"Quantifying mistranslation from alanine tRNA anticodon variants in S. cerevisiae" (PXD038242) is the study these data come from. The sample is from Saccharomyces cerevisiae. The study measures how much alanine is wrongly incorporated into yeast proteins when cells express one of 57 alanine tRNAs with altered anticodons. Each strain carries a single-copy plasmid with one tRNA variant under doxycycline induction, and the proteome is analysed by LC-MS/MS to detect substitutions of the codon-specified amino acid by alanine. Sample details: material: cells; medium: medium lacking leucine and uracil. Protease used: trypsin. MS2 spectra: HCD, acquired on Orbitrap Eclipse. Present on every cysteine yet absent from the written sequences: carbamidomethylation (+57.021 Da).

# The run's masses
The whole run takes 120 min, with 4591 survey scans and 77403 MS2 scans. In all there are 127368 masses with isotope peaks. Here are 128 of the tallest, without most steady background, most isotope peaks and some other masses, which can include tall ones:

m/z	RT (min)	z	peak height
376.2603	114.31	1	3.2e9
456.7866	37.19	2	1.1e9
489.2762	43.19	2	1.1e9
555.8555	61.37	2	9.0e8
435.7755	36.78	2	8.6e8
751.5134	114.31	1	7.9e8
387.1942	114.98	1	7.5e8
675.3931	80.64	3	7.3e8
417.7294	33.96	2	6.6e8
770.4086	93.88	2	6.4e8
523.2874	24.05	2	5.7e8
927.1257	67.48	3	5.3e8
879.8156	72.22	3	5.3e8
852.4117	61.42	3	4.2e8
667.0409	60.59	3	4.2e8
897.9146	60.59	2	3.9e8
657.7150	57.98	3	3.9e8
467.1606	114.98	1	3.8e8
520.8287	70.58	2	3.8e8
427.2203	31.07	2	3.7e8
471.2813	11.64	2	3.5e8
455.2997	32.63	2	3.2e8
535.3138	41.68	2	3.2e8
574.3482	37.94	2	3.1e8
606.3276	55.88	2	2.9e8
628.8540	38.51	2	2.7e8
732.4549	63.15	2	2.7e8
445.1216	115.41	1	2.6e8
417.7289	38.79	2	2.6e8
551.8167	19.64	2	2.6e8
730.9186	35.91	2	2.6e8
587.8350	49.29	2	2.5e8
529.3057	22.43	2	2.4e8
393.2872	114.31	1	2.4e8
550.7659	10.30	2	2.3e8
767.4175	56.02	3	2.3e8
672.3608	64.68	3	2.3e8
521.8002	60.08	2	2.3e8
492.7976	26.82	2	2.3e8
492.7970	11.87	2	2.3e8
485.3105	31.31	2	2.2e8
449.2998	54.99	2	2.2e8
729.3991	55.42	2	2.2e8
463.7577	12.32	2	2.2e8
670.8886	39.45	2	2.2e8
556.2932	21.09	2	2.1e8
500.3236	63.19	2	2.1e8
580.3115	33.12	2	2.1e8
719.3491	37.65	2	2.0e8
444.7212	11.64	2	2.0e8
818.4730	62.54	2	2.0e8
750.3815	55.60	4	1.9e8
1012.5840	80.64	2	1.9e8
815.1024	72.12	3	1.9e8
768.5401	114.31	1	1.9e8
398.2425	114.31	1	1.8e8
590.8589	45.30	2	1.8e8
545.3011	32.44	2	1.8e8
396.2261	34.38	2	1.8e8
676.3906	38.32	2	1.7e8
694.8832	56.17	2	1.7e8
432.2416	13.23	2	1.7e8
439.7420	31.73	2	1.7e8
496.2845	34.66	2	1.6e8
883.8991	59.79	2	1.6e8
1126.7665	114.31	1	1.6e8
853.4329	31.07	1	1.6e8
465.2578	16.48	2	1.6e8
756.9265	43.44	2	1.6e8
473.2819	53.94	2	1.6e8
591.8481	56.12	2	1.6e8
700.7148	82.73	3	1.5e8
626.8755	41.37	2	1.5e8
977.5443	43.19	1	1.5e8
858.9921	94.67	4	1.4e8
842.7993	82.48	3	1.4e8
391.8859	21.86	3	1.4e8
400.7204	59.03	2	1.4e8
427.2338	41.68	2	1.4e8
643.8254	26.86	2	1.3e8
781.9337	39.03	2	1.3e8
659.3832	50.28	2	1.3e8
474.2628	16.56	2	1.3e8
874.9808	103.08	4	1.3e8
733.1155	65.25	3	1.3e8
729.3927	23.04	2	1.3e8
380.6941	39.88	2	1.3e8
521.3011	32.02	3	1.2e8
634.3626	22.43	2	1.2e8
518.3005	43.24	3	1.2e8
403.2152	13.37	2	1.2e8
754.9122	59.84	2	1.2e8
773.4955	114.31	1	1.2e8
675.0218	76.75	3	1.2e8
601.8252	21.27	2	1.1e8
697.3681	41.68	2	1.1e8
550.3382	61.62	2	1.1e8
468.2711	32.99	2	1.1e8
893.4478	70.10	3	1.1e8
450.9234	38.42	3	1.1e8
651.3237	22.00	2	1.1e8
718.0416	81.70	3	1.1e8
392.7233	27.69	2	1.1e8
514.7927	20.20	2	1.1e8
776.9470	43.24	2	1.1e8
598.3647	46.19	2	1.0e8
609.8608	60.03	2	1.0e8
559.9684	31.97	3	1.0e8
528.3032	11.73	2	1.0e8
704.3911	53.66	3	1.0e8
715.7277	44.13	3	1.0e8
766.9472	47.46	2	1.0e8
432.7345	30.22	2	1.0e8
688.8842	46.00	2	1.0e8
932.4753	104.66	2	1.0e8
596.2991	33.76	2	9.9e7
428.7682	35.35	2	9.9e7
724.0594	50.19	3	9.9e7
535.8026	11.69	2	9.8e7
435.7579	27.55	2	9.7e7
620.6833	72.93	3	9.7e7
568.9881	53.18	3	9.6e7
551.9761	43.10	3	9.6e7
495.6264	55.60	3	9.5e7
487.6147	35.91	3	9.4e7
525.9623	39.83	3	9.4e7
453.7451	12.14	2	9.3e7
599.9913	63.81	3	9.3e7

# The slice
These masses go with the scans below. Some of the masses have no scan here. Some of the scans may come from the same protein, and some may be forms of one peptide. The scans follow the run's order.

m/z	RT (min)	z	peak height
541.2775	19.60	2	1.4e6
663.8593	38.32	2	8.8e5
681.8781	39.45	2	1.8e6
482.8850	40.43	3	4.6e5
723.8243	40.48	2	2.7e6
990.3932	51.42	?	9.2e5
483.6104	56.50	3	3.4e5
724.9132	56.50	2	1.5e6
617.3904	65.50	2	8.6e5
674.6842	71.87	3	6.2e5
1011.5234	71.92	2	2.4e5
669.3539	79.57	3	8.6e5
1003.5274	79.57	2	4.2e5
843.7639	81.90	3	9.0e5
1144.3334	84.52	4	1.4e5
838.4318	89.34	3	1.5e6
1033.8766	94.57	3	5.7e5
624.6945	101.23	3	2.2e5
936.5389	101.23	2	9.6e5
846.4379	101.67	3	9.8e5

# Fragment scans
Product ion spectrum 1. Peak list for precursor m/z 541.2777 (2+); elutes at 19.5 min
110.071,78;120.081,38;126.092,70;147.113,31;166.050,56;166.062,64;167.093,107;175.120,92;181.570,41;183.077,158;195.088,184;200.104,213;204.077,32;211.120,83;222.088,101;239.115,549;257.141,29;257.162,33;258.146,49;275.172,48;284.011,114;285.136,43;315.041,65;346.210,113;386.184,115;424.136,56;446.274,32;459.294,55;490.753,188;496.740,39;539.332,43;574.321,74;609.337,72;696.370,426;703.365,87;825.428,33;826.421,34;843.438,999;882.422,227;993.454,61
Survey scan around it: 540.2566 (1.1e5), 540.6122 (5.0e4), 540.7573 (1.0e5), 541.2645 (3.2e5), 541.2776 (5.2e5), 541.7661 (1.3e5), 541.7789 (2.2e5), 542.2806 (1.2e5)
Proposed peptides:
1) THFSYTK(ac)R, probability 99%
Peaks accounted for: 110.07 -> imm(H) | 120.08 -> imm(F) | 126.09 -> imm(K(ac)-NH3) | 175.12 -> y1 | 211.12 -> a2 | 239.12 -> b2 | 257.14 -> internal HF-CO | 285.14 -> internal HF | 386.18 -> b3 | 446.27 -> y3 | 490.75 -> y7++ | 609.34 -> y4 | 696.37 -> y5 | 825.43 -> y6-H2O | 843.44 -> y6

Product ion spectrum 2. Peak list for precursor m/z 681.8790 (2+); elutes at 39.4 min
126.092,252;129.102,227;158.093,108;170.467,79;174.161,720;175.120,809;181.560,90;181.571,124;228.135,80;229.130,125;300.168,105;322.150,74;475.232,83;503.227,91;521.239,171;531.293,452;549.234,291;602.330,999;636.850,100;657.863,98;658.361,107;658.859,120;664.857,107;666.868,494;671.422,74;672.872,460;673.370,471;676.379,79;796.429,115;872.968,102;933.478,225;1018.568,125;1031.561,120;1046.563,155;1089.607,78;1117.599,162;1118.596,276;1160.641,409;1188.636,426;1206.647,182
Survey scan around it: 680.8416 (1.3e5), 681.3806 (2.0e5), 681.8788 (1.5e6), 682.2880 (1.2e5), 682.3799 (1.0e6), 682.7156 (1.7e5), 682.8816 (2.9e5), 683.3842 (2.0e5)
Proposed peptides: no confident match

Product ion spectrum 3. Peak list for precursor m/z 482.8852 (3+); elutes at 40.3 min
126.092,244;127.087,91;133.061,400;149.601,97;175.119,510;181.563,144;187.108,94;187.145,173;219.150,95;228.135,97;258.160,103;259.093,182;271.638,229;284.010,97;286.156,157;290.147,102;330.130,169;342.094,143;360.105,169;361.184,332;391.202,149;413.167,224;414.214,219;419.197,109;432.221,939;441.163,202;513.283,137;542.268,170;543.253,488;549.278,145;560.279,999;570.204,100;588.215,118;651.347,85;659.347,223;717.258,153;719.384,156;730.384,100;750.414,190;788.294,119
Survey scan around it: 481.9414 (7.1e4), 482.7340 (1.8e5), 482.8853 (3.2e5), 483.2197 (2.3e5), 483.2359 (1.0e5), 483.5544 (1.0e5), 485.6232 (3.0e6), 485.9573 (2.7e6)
Proposed peptides:
1) EDDVEEAVQAADR, probability 99%
Peaks accounted for: 175.12 -> y1 | 228.14 -> internal VQ | 259.09 -> internal EE | 271.64 -> y5-H2O++ | 290.15 -> y2 | 330.13 -> internal DDV | 342.09 -> b3-H2O | 360.11 -> b3 | 361.18 -> y3 | 414.21 -> y4-H2O | 432.22 -> y4 | 441.16 -> b4-H2O | 542.27 -> y5-H2O | 543.25 -> y5-NH3 | 560.28 -> y5 | 570.20 -> b5-H2O | 588.22 -> b5 | 659.35 -> y6 | 717.26 -> b6 | 730.38 -> y7 | 788.29 -> b7

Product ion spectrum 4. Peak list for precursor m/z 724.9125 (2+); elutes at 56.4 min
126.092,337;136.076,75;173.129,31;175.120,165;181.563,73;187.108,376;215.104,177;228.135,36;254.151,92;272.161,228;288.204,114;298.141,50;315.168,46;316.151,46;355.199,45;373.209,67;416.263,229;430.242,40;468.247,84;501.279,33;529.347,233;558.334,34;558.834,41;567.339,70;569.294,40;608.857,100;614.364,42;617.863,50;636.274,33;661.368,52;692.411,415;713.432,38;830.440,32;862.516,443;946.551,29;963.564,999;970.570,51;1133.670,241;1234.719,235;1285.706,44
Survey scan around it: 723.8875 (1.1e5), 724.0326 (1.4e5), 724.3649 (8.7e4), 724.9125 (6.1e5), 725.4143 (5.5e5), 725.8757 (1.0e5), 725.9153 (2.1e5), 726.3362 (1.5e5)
Proposed peptides:
1) DVTK(ac)TK(ac)YLQIR, probability 90%
Peaks accounted for: 126.09 -> imm(K(ac)-NH3) | 136.08 -> imm(Y) | 175.12 -> y1 | 187.11 -> a2 | 215.10 -> b2 | 254.15 -> internal TK(ac)-H2O | 272.16 -> internal TK(ac) | 288.20 -> y2 | 298.14 -> b3-H2O | 316.15 -> b3 | 355.20 -> internal TK(ac)T-H2O | 373.21 -> internal TK(ac)T | 416.26 -> y3 | 468.25 -> b4-H2O | 529.35 -> y4 | 558.33 -> y8-H2O++ | 558.83 -> y8-H2O++ 13C | 567.34 -> y8++ | 569.29 -> b5-H2O | 608.86 -> y9-H2O++ | 617.86 -> y9++ | 692.41 -> y5 | 862.52 -> y6 | 963.56 -> y7 | 1133.67 -> y8 | 1234.72 -> y9

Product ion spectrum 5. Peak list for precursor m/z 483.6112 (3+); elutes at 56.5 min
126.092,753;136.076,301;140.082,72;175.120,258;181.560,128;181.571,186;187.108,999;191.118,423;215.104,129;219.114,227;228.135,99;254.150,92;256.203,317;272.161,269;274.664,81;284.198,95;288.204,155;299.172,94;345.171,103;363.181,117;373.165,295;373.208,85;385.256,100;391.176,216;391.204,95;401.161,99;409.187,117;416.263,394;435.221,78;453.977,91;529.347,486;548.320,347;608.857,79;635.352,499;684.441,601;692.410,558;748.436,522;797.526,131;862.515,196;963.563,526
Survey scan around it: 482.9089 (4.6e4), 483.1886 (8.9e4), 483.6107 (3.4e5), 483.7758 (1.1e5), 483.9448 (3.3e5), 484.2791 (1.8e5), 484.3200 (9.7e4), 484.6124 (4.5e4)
Same neutral mass as scan 4, in a different charge state and at about the same time. The peaks in common include scan 4's b2, y1, y2, y3, y4, y5, y6 and y7.
Proposed peptides:
1) DVTK(ac)TK(ac)YLQIR, probability 90%
Peaks accounted for: 126.09 -> imm(K(ac)-NH3) | 136.08 -> imm(Y) | 175.12 -> y1 | 187.11 -> a2 | 215.10 -> b2 | 288.20 -> y2 | 373.21 -> internal TK(ac)T | 416.26 -> y3 | 435.22 -> internal TK(ac)Y | 529.35 -> y4 | 608.86 -> y9-H2O++ | 692.41 -> y5 | 862.52 -> y6 | 963.56 -> y7

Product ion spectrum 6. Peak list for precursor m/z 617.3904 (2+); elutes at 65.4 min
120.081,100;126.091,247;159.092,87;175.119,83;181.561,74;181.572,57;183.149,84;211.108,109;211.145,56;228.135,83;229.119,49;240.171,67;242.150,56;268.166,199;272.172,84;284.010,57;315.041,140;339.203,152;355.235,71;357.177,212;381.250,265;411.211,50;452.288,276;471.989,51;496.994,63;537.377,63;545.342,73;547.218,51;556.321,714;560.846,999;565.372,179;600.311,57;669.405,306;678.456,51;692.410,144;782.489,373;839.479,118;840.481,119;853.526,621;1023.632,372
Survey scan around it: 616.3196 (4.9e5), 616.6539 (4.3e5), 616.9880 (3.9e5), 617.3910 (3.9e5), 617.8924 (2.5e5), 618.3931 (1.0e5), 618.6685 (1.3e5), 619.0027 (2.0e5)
Proposed peptides:
1) LPK(ac)ALLPIGNR, probability 99%
Peaks accounted for: 126.09 -> imm(K(ac)-NH3) | 175.12 -> y1 | 183.15 -> a2 | 211.15 -> b2 | 240.17 -> internal PK(ac)-CO | 242.15 -> internal K(ac)A | 268.17 -> internal PK(ac) | 339.20 -> internal PK(ac)A | 355.24 -> internal K(ac)AL | 381.25 -> b3 | 452.29 -> b4 | 537.38 -> a5 | 556.32 -> y5 | 560.85 -> y10++ | 565.37 -> b5 | 669.41 -> y6 | 678.46 -> b6 | 782.49 -> y7 | 853.53 -> y8 | 1023.63 -> y9

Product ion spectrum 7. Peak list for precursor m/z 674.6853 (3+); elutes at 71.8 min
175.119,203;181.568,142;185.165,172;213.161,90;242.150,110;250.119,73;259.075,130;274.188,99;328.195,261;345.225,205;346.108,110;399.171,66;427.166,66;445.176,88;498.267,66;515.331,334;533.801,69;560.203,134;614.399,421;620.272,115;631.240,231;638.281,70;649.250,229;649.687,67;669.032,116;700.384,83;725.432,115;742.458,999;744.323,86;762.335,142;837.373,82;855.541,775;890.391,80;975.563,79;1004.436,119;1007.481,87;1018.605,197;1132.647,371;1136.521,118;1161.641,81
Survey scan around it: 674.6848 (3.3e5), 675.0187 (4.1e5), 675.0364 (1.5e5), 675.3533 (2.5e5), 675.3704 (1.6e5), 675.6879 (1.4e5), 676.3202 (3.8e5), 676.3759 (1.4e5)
Proposed peptides:
1) EM(ox)SVDALQNYLQVK(ac)AVR, probability 99%
Peaks accounted for: 175.12 -> y1 | 242.15 -> internal LQ | 259.08 -> b2-H2O | 274.19 -> y2 | 328.20 -> y3-NH3 | 345.23 -> y3 | 346.11 -> b3-H2O | 445.18 -> b4-H2O | 515.33 -> y4 | 560.20 -> b5-H2O | 614.40 -> y5 | 631.24 -> b6-H2O | 649.25 -> b6 | 725.43 -> y6-NH3 | 742.46 -> y6 | 744.32 -> b7-H2O | 762.34 -> b7 | 855.54 -> y7 | 890.39 -> b8 | 1004.44 -> b9 | 1018.61 -> y8 | 1132.65 -> y9

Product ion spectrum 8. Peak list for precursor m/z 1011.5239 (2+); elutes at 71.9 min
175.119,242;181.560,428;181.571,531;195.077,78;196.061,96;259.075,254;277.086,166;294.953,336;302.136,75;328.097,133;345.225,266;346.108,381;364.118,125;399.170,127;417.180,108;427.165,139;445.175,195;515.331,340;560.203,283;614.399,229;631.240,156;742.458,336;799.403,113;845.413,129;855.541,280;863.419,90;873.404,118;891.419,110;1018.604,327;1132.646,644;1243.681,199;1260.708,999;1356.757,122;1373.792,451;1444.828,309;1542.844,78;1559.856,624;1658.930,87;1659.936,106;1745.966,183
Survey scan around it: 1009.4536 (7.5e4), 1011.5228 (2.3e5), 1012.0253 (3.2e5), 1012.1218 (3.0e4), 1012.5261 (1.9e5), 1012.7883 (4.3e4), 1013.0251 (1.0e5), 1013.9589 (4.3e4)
Same neutral mass as scan 7, in a different charge state and at about the same time. Shared peaks include scan 7's y1, y3, y4, y5, y6, y7, y8 and y9.
Proposed peptides:
1) EM(ox)SVDALQNYLQVK(ac)AVR, probability 99%
Peaks accounted for: 175.12 -> y1 | 259.08 -> b2-H2O | 277.09 -> b2 | 302.14 -> internal SVD | 345.23 -> y3 | 346.11 -> b3-H2O | 364.12 -> b3 | 445.18 -> b4-H2O | 515.33 -> y4 | 560.20 -> b5-H2O | 614.40 -> y5 | 631.24 -> b6-H2O | 742.46 -> y6 | 855.54 -> y7 | 1018.60 -> y8 | 1132.65 -> y9 | 1243.68 -> y10-NH3 | 1260.71 -> y10 | 1356.76 -> y11-NH3 | 1373.79 -> y11 | 1444.83 -> y12 | 1559.86 -> y13 | 1658.93 -> y14 | 1659.94 -> y14 13C | 1745.97 -> y15

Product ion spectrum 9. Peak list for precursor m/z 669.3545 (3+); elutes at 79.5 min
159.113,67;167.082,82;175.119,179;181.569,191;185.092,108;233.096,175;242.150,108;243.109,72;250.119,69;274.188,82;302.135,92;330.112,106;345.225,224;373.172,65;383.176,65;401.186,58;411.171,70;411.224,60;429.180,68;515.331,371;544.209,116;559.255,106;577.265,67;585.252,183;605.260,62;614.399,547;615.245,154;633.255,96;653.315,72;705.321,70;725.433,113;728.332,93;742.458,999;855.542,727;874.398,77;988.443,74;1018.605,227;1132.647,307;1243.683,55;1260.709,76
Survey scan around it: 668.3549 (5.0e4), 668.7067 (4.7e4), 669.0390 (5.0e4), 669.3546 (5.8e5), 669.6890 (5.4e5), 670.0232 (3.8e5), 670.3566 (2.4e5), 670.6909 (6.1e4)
Against scan 8, the neutral mass is about 15.99 Da lighter. Shared peaks include scan 8's y3, y4, y5, y6, y7, y8, y9 and y10.
Proposed peptides:
1) EMSVDALQNYLQVK(ac)AVR, probability 99%
Peaks accounted for: 175.12 -> y1 | 233.10 -> a2 | 242.15 -> internal LQ | 243.11 -> internal QN | 274.19 -> y2 | 302.14 -> internal SVD | 330.11 -> b3-H2O | 345.23 -> y3 | 373.17 -> internal SVDA | 429.18 -> b4-H2O | 515.33 -> y4 | 544.21 -> b5-H2O | 605.26 -> a6 | 614.40 -> y5 | 615.25 -> b6-H2O | 633.26 -> b6 | 725.43 -> y6-NH3 | 728.33 -> b7-H2O | 742.46 -> y6 | 855.54 -> y7 | 874.40 -> b8 | 988.44 -> b9 | 1018.61 -> y8 | 1132.65 -> y9 | 1243.68 -> y10-NH3 | 1260.71 -> y10

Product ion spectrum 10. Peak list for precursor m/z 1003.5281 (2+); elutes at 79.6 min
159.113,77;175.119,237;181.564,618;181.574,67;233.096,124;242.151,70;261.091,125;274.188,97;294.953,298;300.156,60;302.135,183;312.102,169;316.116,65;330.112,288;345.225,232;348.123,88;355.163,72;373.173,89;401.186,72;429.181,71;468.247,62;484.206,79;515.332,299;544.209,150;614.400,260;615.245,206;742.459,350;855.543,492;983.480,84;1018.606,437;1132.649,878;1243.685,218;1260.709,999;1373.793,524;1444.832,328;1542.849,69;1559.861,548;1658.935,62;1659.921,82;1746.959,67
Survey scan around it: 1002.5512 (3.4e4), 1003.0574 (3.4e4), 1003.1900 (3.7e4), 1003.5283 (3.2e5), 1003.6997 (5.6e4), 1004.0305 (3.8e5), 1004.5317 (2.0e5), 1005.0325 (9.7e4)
Same neutral mass as scan 9, in a different charge state and at about the same time. Shared peaks include scan 9's y3, y4, y5, y6, y7, y8, y9 and y10.
Proposed peptides:
1) EMSVDALQNYLQVK(ac)AVR, probability 99%
Peaks accounted for: 175.12 -> y1 | 233.10 -> a2 | 242.15 -> internal LQ | 261.09 -> b2 | 274.19 -> y2 | 300.16 -> internal DAL | 302.14 -> internal SVD | 330.11 -> b3-H2O | 345.23 -> y3 | 348.12 -> b3 | 373.17 -> internal SVDA | 429.18 -> b4-H2O | 515.33 -> y4 | 544.21 -> b5-H2O | 614.40 -> y5 | 615.25 -> b6-H2O | 742.46 -> y6 | 855.54 -> y7 | 1018.61 -> y8 | 1132.65 -> y9 | 1243.69 -> y10-NH3 | 1260.71 -> y10 | 1373.79 -> y11 | 1444.83 -> y12 | 1559.86 -> y13 | 1658.94 -> y14

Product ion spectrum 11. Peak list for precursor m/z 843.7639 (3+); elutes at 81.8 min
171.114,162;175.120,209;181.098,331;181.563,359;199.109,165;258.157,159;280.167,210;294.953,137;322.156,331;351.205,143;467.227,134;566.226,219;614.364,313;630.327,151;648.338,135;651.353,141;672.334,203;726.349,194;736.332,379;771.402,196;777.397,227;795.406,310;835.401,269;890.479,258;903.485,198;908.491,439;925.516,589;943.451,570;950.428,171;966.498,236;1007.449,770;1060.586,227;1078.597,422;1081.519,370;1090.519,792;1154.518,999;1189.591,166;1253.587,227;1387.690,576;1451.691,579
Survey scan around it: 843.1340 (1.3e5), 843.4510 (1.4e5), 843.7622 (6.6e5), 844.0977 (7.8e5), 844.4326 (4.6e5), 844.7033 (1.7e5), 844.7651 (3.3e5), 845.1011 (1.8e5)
Proposed peptides:
1) LGSK(ac)GYFIK(ac)PTVFGDVK(ac)EDM(ox)R, probability 55%
Peaks accounted for: 171.11 -> b2 | 175.12 -> y1 | 181.10 -> internal PT-H2O | 199.11 -> internal PT | 258.16 -> y2-CH4SO | 322.16 -> y2 | 566.23 -> y4 | 630.33 -> b6-H2O | 648.34 -> b6 | 672.33 -> y5-CH4SO | 726.35 -> y12++ | 736.33 -> y5 | 771.40 -> y6-CH4SO | 777.40 -> b7-H2O | 795.41 -> b7 | 835.40 -> y6 | 890.48 -> b8-H2O | 908.49 -> b8 | 943.45 -> y8-CH4SO | 950.43 -> y7 | 1007.45 -> y8 | 1060.59 -> b9-H2O | 1078.60 -> b9 | 1090.52 -> y9-CH4SO | 1154.52 -> y9 | 1189.59 -> y10-CH4SO | 1253.59 -> y10 | 1387.69 -> y12-CH4SO | 1451.69 -> y12

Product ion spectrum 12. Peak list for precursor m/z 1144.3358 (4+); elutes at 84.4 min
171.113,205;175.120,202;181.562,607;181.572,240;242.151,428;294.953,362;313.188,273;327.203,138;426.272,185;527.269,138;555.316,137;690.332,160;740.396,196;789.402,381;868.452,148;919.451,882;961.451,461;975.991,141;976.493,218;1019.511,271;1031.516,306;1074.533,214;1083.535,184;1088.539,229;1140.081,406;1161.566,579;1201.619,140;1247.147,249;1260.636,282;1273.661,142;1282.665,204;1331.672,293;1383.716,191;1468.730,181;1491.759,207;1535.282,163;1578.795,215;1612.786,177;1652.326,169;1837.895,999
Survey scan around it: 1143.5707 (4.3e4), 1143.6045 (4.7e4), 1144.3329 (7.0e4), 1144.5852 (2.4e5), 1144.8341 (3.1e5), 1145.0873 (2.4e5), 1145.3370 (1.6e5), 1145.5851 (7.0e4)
Proposed peptides: none found

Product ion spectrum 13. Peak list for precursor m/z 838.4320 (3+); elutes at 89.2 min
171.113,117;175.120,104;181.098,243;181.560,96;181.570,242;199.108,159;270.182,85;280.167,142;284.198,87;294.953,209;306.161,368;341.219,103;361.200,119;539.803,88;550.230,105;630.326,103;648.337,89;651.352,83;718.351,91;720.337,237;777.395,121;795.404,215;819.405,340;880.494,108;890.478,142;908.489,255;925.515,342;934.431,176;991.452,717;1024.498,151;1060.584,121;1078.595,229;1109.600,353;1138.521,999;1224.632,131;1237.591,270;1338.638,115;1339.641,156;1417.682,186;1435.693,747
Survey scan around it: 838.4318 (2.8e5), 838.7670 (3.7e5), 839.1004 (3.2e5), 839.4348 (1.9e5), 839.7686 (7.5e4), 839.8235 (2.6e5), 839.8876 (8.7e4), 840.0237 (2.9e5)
Proposed peptides:
1) LGSK(ac)GYFIK(ac)PTVFGDVK(ac)EDMR, probability 65%
Peaks accounted for: 171.11 -> b2 | 175.12 -> y1 | 181.10 -> internal PT-H2O | 199.11 -> internal PT | 270.18 -> internal VK(ac) | 284.20 -> internal IK(ac) | 306.16 -> y2 | 539.80 -> b9++ | 550.23 -> y4 | 630.33 -> b6-H2O | 648.34 -> b6 | 718.35 -> y12++ | 720.34 -> y5 | 777.40 -> b7-H2O | 795.40 -> b7 | 819.41 -> y6 | 880.49 -> a8 | 890.48 -> b8-H2O | 908.49 -> b8 | 934.43 -> y7 | 991.45 -> y8 | 1060.58 -> b9-H2O | 1078.60 -> b9 | 1138.52 -> y9 | 1237.59 -> y10 | 1338.64 -> y11 | 1339.64 -> y11 13C | 1417.68 -> y12-H2O | 1435.69 -> y12

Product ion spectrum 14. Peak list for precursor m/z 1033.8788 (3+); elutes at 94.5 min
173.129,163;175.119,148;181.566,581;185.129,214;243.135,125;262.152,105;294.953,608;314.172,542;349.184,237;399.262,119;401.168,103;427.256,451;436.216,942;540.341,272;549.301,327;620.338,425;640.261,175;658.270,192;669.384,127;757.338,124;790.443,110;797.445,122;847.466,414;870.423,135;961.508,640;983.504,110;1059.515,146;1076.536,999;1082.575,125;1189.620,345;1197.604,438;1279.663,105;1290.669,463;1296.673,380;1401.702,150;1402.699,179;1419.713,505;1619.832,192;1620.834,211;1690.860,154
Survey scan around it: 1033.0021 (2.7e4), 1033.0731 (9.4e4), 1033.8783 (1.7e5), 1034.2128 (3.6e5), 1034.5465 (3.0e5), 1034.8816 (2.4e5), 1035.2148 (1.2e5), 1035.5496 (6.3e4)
Proposed peptides:
1) LAELIEQDK(ac)DVIASIETLDNGK(ac)AISSSR, probability 90%
Peaks accounted for: 175.12 -> y1 | 185.13 -> b2 | 243.14 -> internal EL | 262.15 -> y2 | 314.17 -> b3 | 349.18 -> y3 | 399.26 -> a4 | 401.17 -> internal DK(ac)D | 427.26 -> b4 | 436.22 -> y4 | 540.34 -> b5 | 549.30 -> y5 | 620.34 -> y6 | 669.38 -> b6 | 790.44 -> y7 | 797.45 -> b7 | 847.47 -> y8 | 961.51 -> y9 | 1059.52 -> y10-NH3 | 1076.54 -> y10 | 1082.58 -> b9 | 1189.62 -> y11 | 1197.60 -> b10 | 1290.67 -> y12 | 1296.67 -> b11 | 1401.70 -> y13-H2O | 1402.70 -> y13-H2O 13C | 1419.71 -> y13 | 1619.83 -> y15 | 1620.83 -> y15 13C | 1690.86 -> y16

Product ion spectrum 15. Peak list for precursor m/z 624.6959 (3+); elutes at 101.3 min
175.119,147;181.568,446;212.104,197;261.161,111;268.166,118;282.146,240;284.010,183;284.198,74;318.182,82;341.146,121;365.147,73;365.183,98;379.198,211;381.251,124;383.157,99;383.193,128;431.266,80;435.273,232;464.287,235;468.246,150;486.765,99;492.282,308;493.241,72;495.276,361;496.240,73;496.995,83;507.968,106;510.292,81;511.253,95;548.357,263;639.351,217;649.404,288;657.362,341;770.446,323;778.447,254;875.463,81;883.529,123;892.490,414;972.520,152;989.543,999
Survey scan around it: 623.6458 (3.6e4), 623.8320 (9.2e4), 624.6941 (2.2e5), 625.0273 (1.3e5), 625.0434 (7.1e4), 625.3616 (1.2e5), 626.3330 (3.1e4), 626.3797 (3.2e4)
Proposed peptides:
1) EPIGIFILPNETLFIR, probability 99%
Peaks accounted for: 175.12 -> y1 | 212.10 -> internal PN | 261.16 -> internal IF | 268.17 -> internal PIG | 284.20 -> internal IGI | 318.18 -> internal GIF | 341.15 -> internal PNE | 379.20 -> b4-H2O | 381.25 -> internal PIGI | 431.27 -> internal IGIF | 435.27 -> y3 | 486.77 -> y8-NH3++ | 492.28 -> b5-H2O | 495.28 -> y8++ | 510.29 -> b5 | 548.36 -> y4 | 639.35 -> b6-H2O | 649.40 -> y5 | 657.36 -> b6 | 770.45 -> b7 | 778.45 -> y6 | 875.46 -> y7-NH3 | 883.53 -> b8 | 892.49 -> y7 | 972.52 -> y8-NH3 | 989.54 -> y8

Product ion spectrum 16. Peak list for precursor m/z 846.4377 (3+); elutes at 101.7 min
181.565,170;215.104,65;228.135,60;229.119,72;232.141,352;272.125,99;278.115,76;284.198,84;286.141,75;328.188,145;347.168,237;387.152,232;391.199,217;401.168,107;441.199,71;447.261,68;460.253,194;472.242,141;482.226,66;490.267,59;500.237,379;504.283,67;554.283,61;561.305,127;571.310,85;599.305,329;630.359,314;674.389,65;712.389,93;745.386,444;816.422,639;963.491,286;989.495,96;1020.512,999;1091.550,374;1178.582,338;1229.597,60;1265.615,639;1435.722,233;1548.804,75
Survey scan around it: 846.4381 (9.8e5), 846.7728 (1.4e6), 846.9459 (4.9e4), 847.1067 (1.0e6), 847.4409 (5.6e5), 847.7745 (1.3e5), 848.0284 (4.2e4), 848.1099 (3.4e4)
Proposed peptides:
1) GDVDLVINYLK(ac)SSAGFADK(ac)IDGR, probability 90%
Peaks accounted for: 215.10 -> internal DV | 228.14 -> internal IN | 229.12 -> internal DL | 232.14 -> y2 | 272.13 -> b3 | 278.12 -> internal NY | 284.20 -> internal LK(ac) | 286.14 -> internal DK(ac) | 328.19 -> internal VDL | 347.17 -> y3 | 387.15 -> b4 | 391.20 -> internal INY | 447.26 -> internal YLK(ac) | 460.25 -> y4 | 472.24 -> a5 | 482.23 -> b5-H2O | 490.27 -> internal VINY | 500.24 -> b5 | 504.28 -> internal INYL | 561.31 -> internal NYLK(ac) | 571.31 -> a6 | 599.31 -> b6 | 630.36 -> y5 | 712.39 -> b7 | 745.39 -> y6 | 816.42 -> y7 | 963.49 -> y8 | 989.50 -> b9 | 1020.51 -> y9 | 1091.55 -> y10 | 1178.58 -> y11 | 1265.62 -> y12 | 1435.72 -> y13 | 1548.80 -> y14

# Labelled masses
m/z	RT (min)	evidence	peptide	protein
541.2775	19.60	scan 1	THFSYTK(ac)R	ALD4
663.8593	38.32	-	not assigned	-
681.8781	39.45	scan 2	not assigned	-
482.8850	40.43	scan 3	EDDVEEAVQAADR	ALD4
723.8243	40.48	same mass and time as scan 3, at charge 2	EDDVEEAVQAADR	ALD4
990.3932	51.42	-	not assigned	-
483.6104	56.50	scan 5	DVTK(ac)TK(ac)YLQIR	GCD1
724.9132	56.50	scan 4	DVTK(ac)TK(ac)YLQIR	GCD1
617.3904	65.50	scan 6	LPK(ac)ALLPIGNR	GCD1
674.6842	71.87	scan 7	EM(ox)SVDALQNYLQVK(ac)AVR	ALD4
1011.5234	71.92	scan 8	EM(ox)SVDALQNYLQVK(ac)AVR	ALD4
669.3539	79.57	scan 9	EMSVDALQNYLQVK(ac)AVR	ALD4
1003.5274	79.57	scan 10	EMSVDALQNYLQVK(ac)AVR	ALD4
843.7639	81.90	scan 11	LGSK(ac)GYFIK(ac)PTVFGDVK(ac)EDM(ox)R (uncertain)	ALD4, if the peptide is right
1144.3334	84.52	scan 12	not assigned	-
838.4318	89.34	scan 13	LGSK(ac)GYFIK(ac)PTVFGDVK(ac)EDMR (uncertain)	ALD4, if the peptide is right
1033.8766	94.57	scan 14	LAELIEQDK(ac)DVIASIETLDNGK(ac)AISSSR	ALD4
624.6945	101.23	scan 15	EPIGIFILPNETLFIR	GCD1
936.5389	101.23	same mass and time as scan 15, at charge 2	EPIGIFILPNETLFIR	GCD1
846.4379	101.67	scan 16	GDVDLVINYLK(ac)SSAGFADK(ac)IDGR	ALD4

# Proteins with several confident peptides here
- Scans 1, 3, 7, 8, 9, 10, 14 and 16: 5 peptides of Potassium-activated aldehyde dehydrogenase, mitochondrial (ALD4, P46367). These scans cover residues 81-93, 115-165, 172-179 and 498-514 of its 519 residues. Scans 11 and 13 may belong here too.
- Scans 4, 5, 6 and 15: 3 peptides of Translation initiation factor eIF2B subunit gamma (GCD1, P09032). These scans cover residues 64-74, 246-256 and 379-394 of its 578 residues.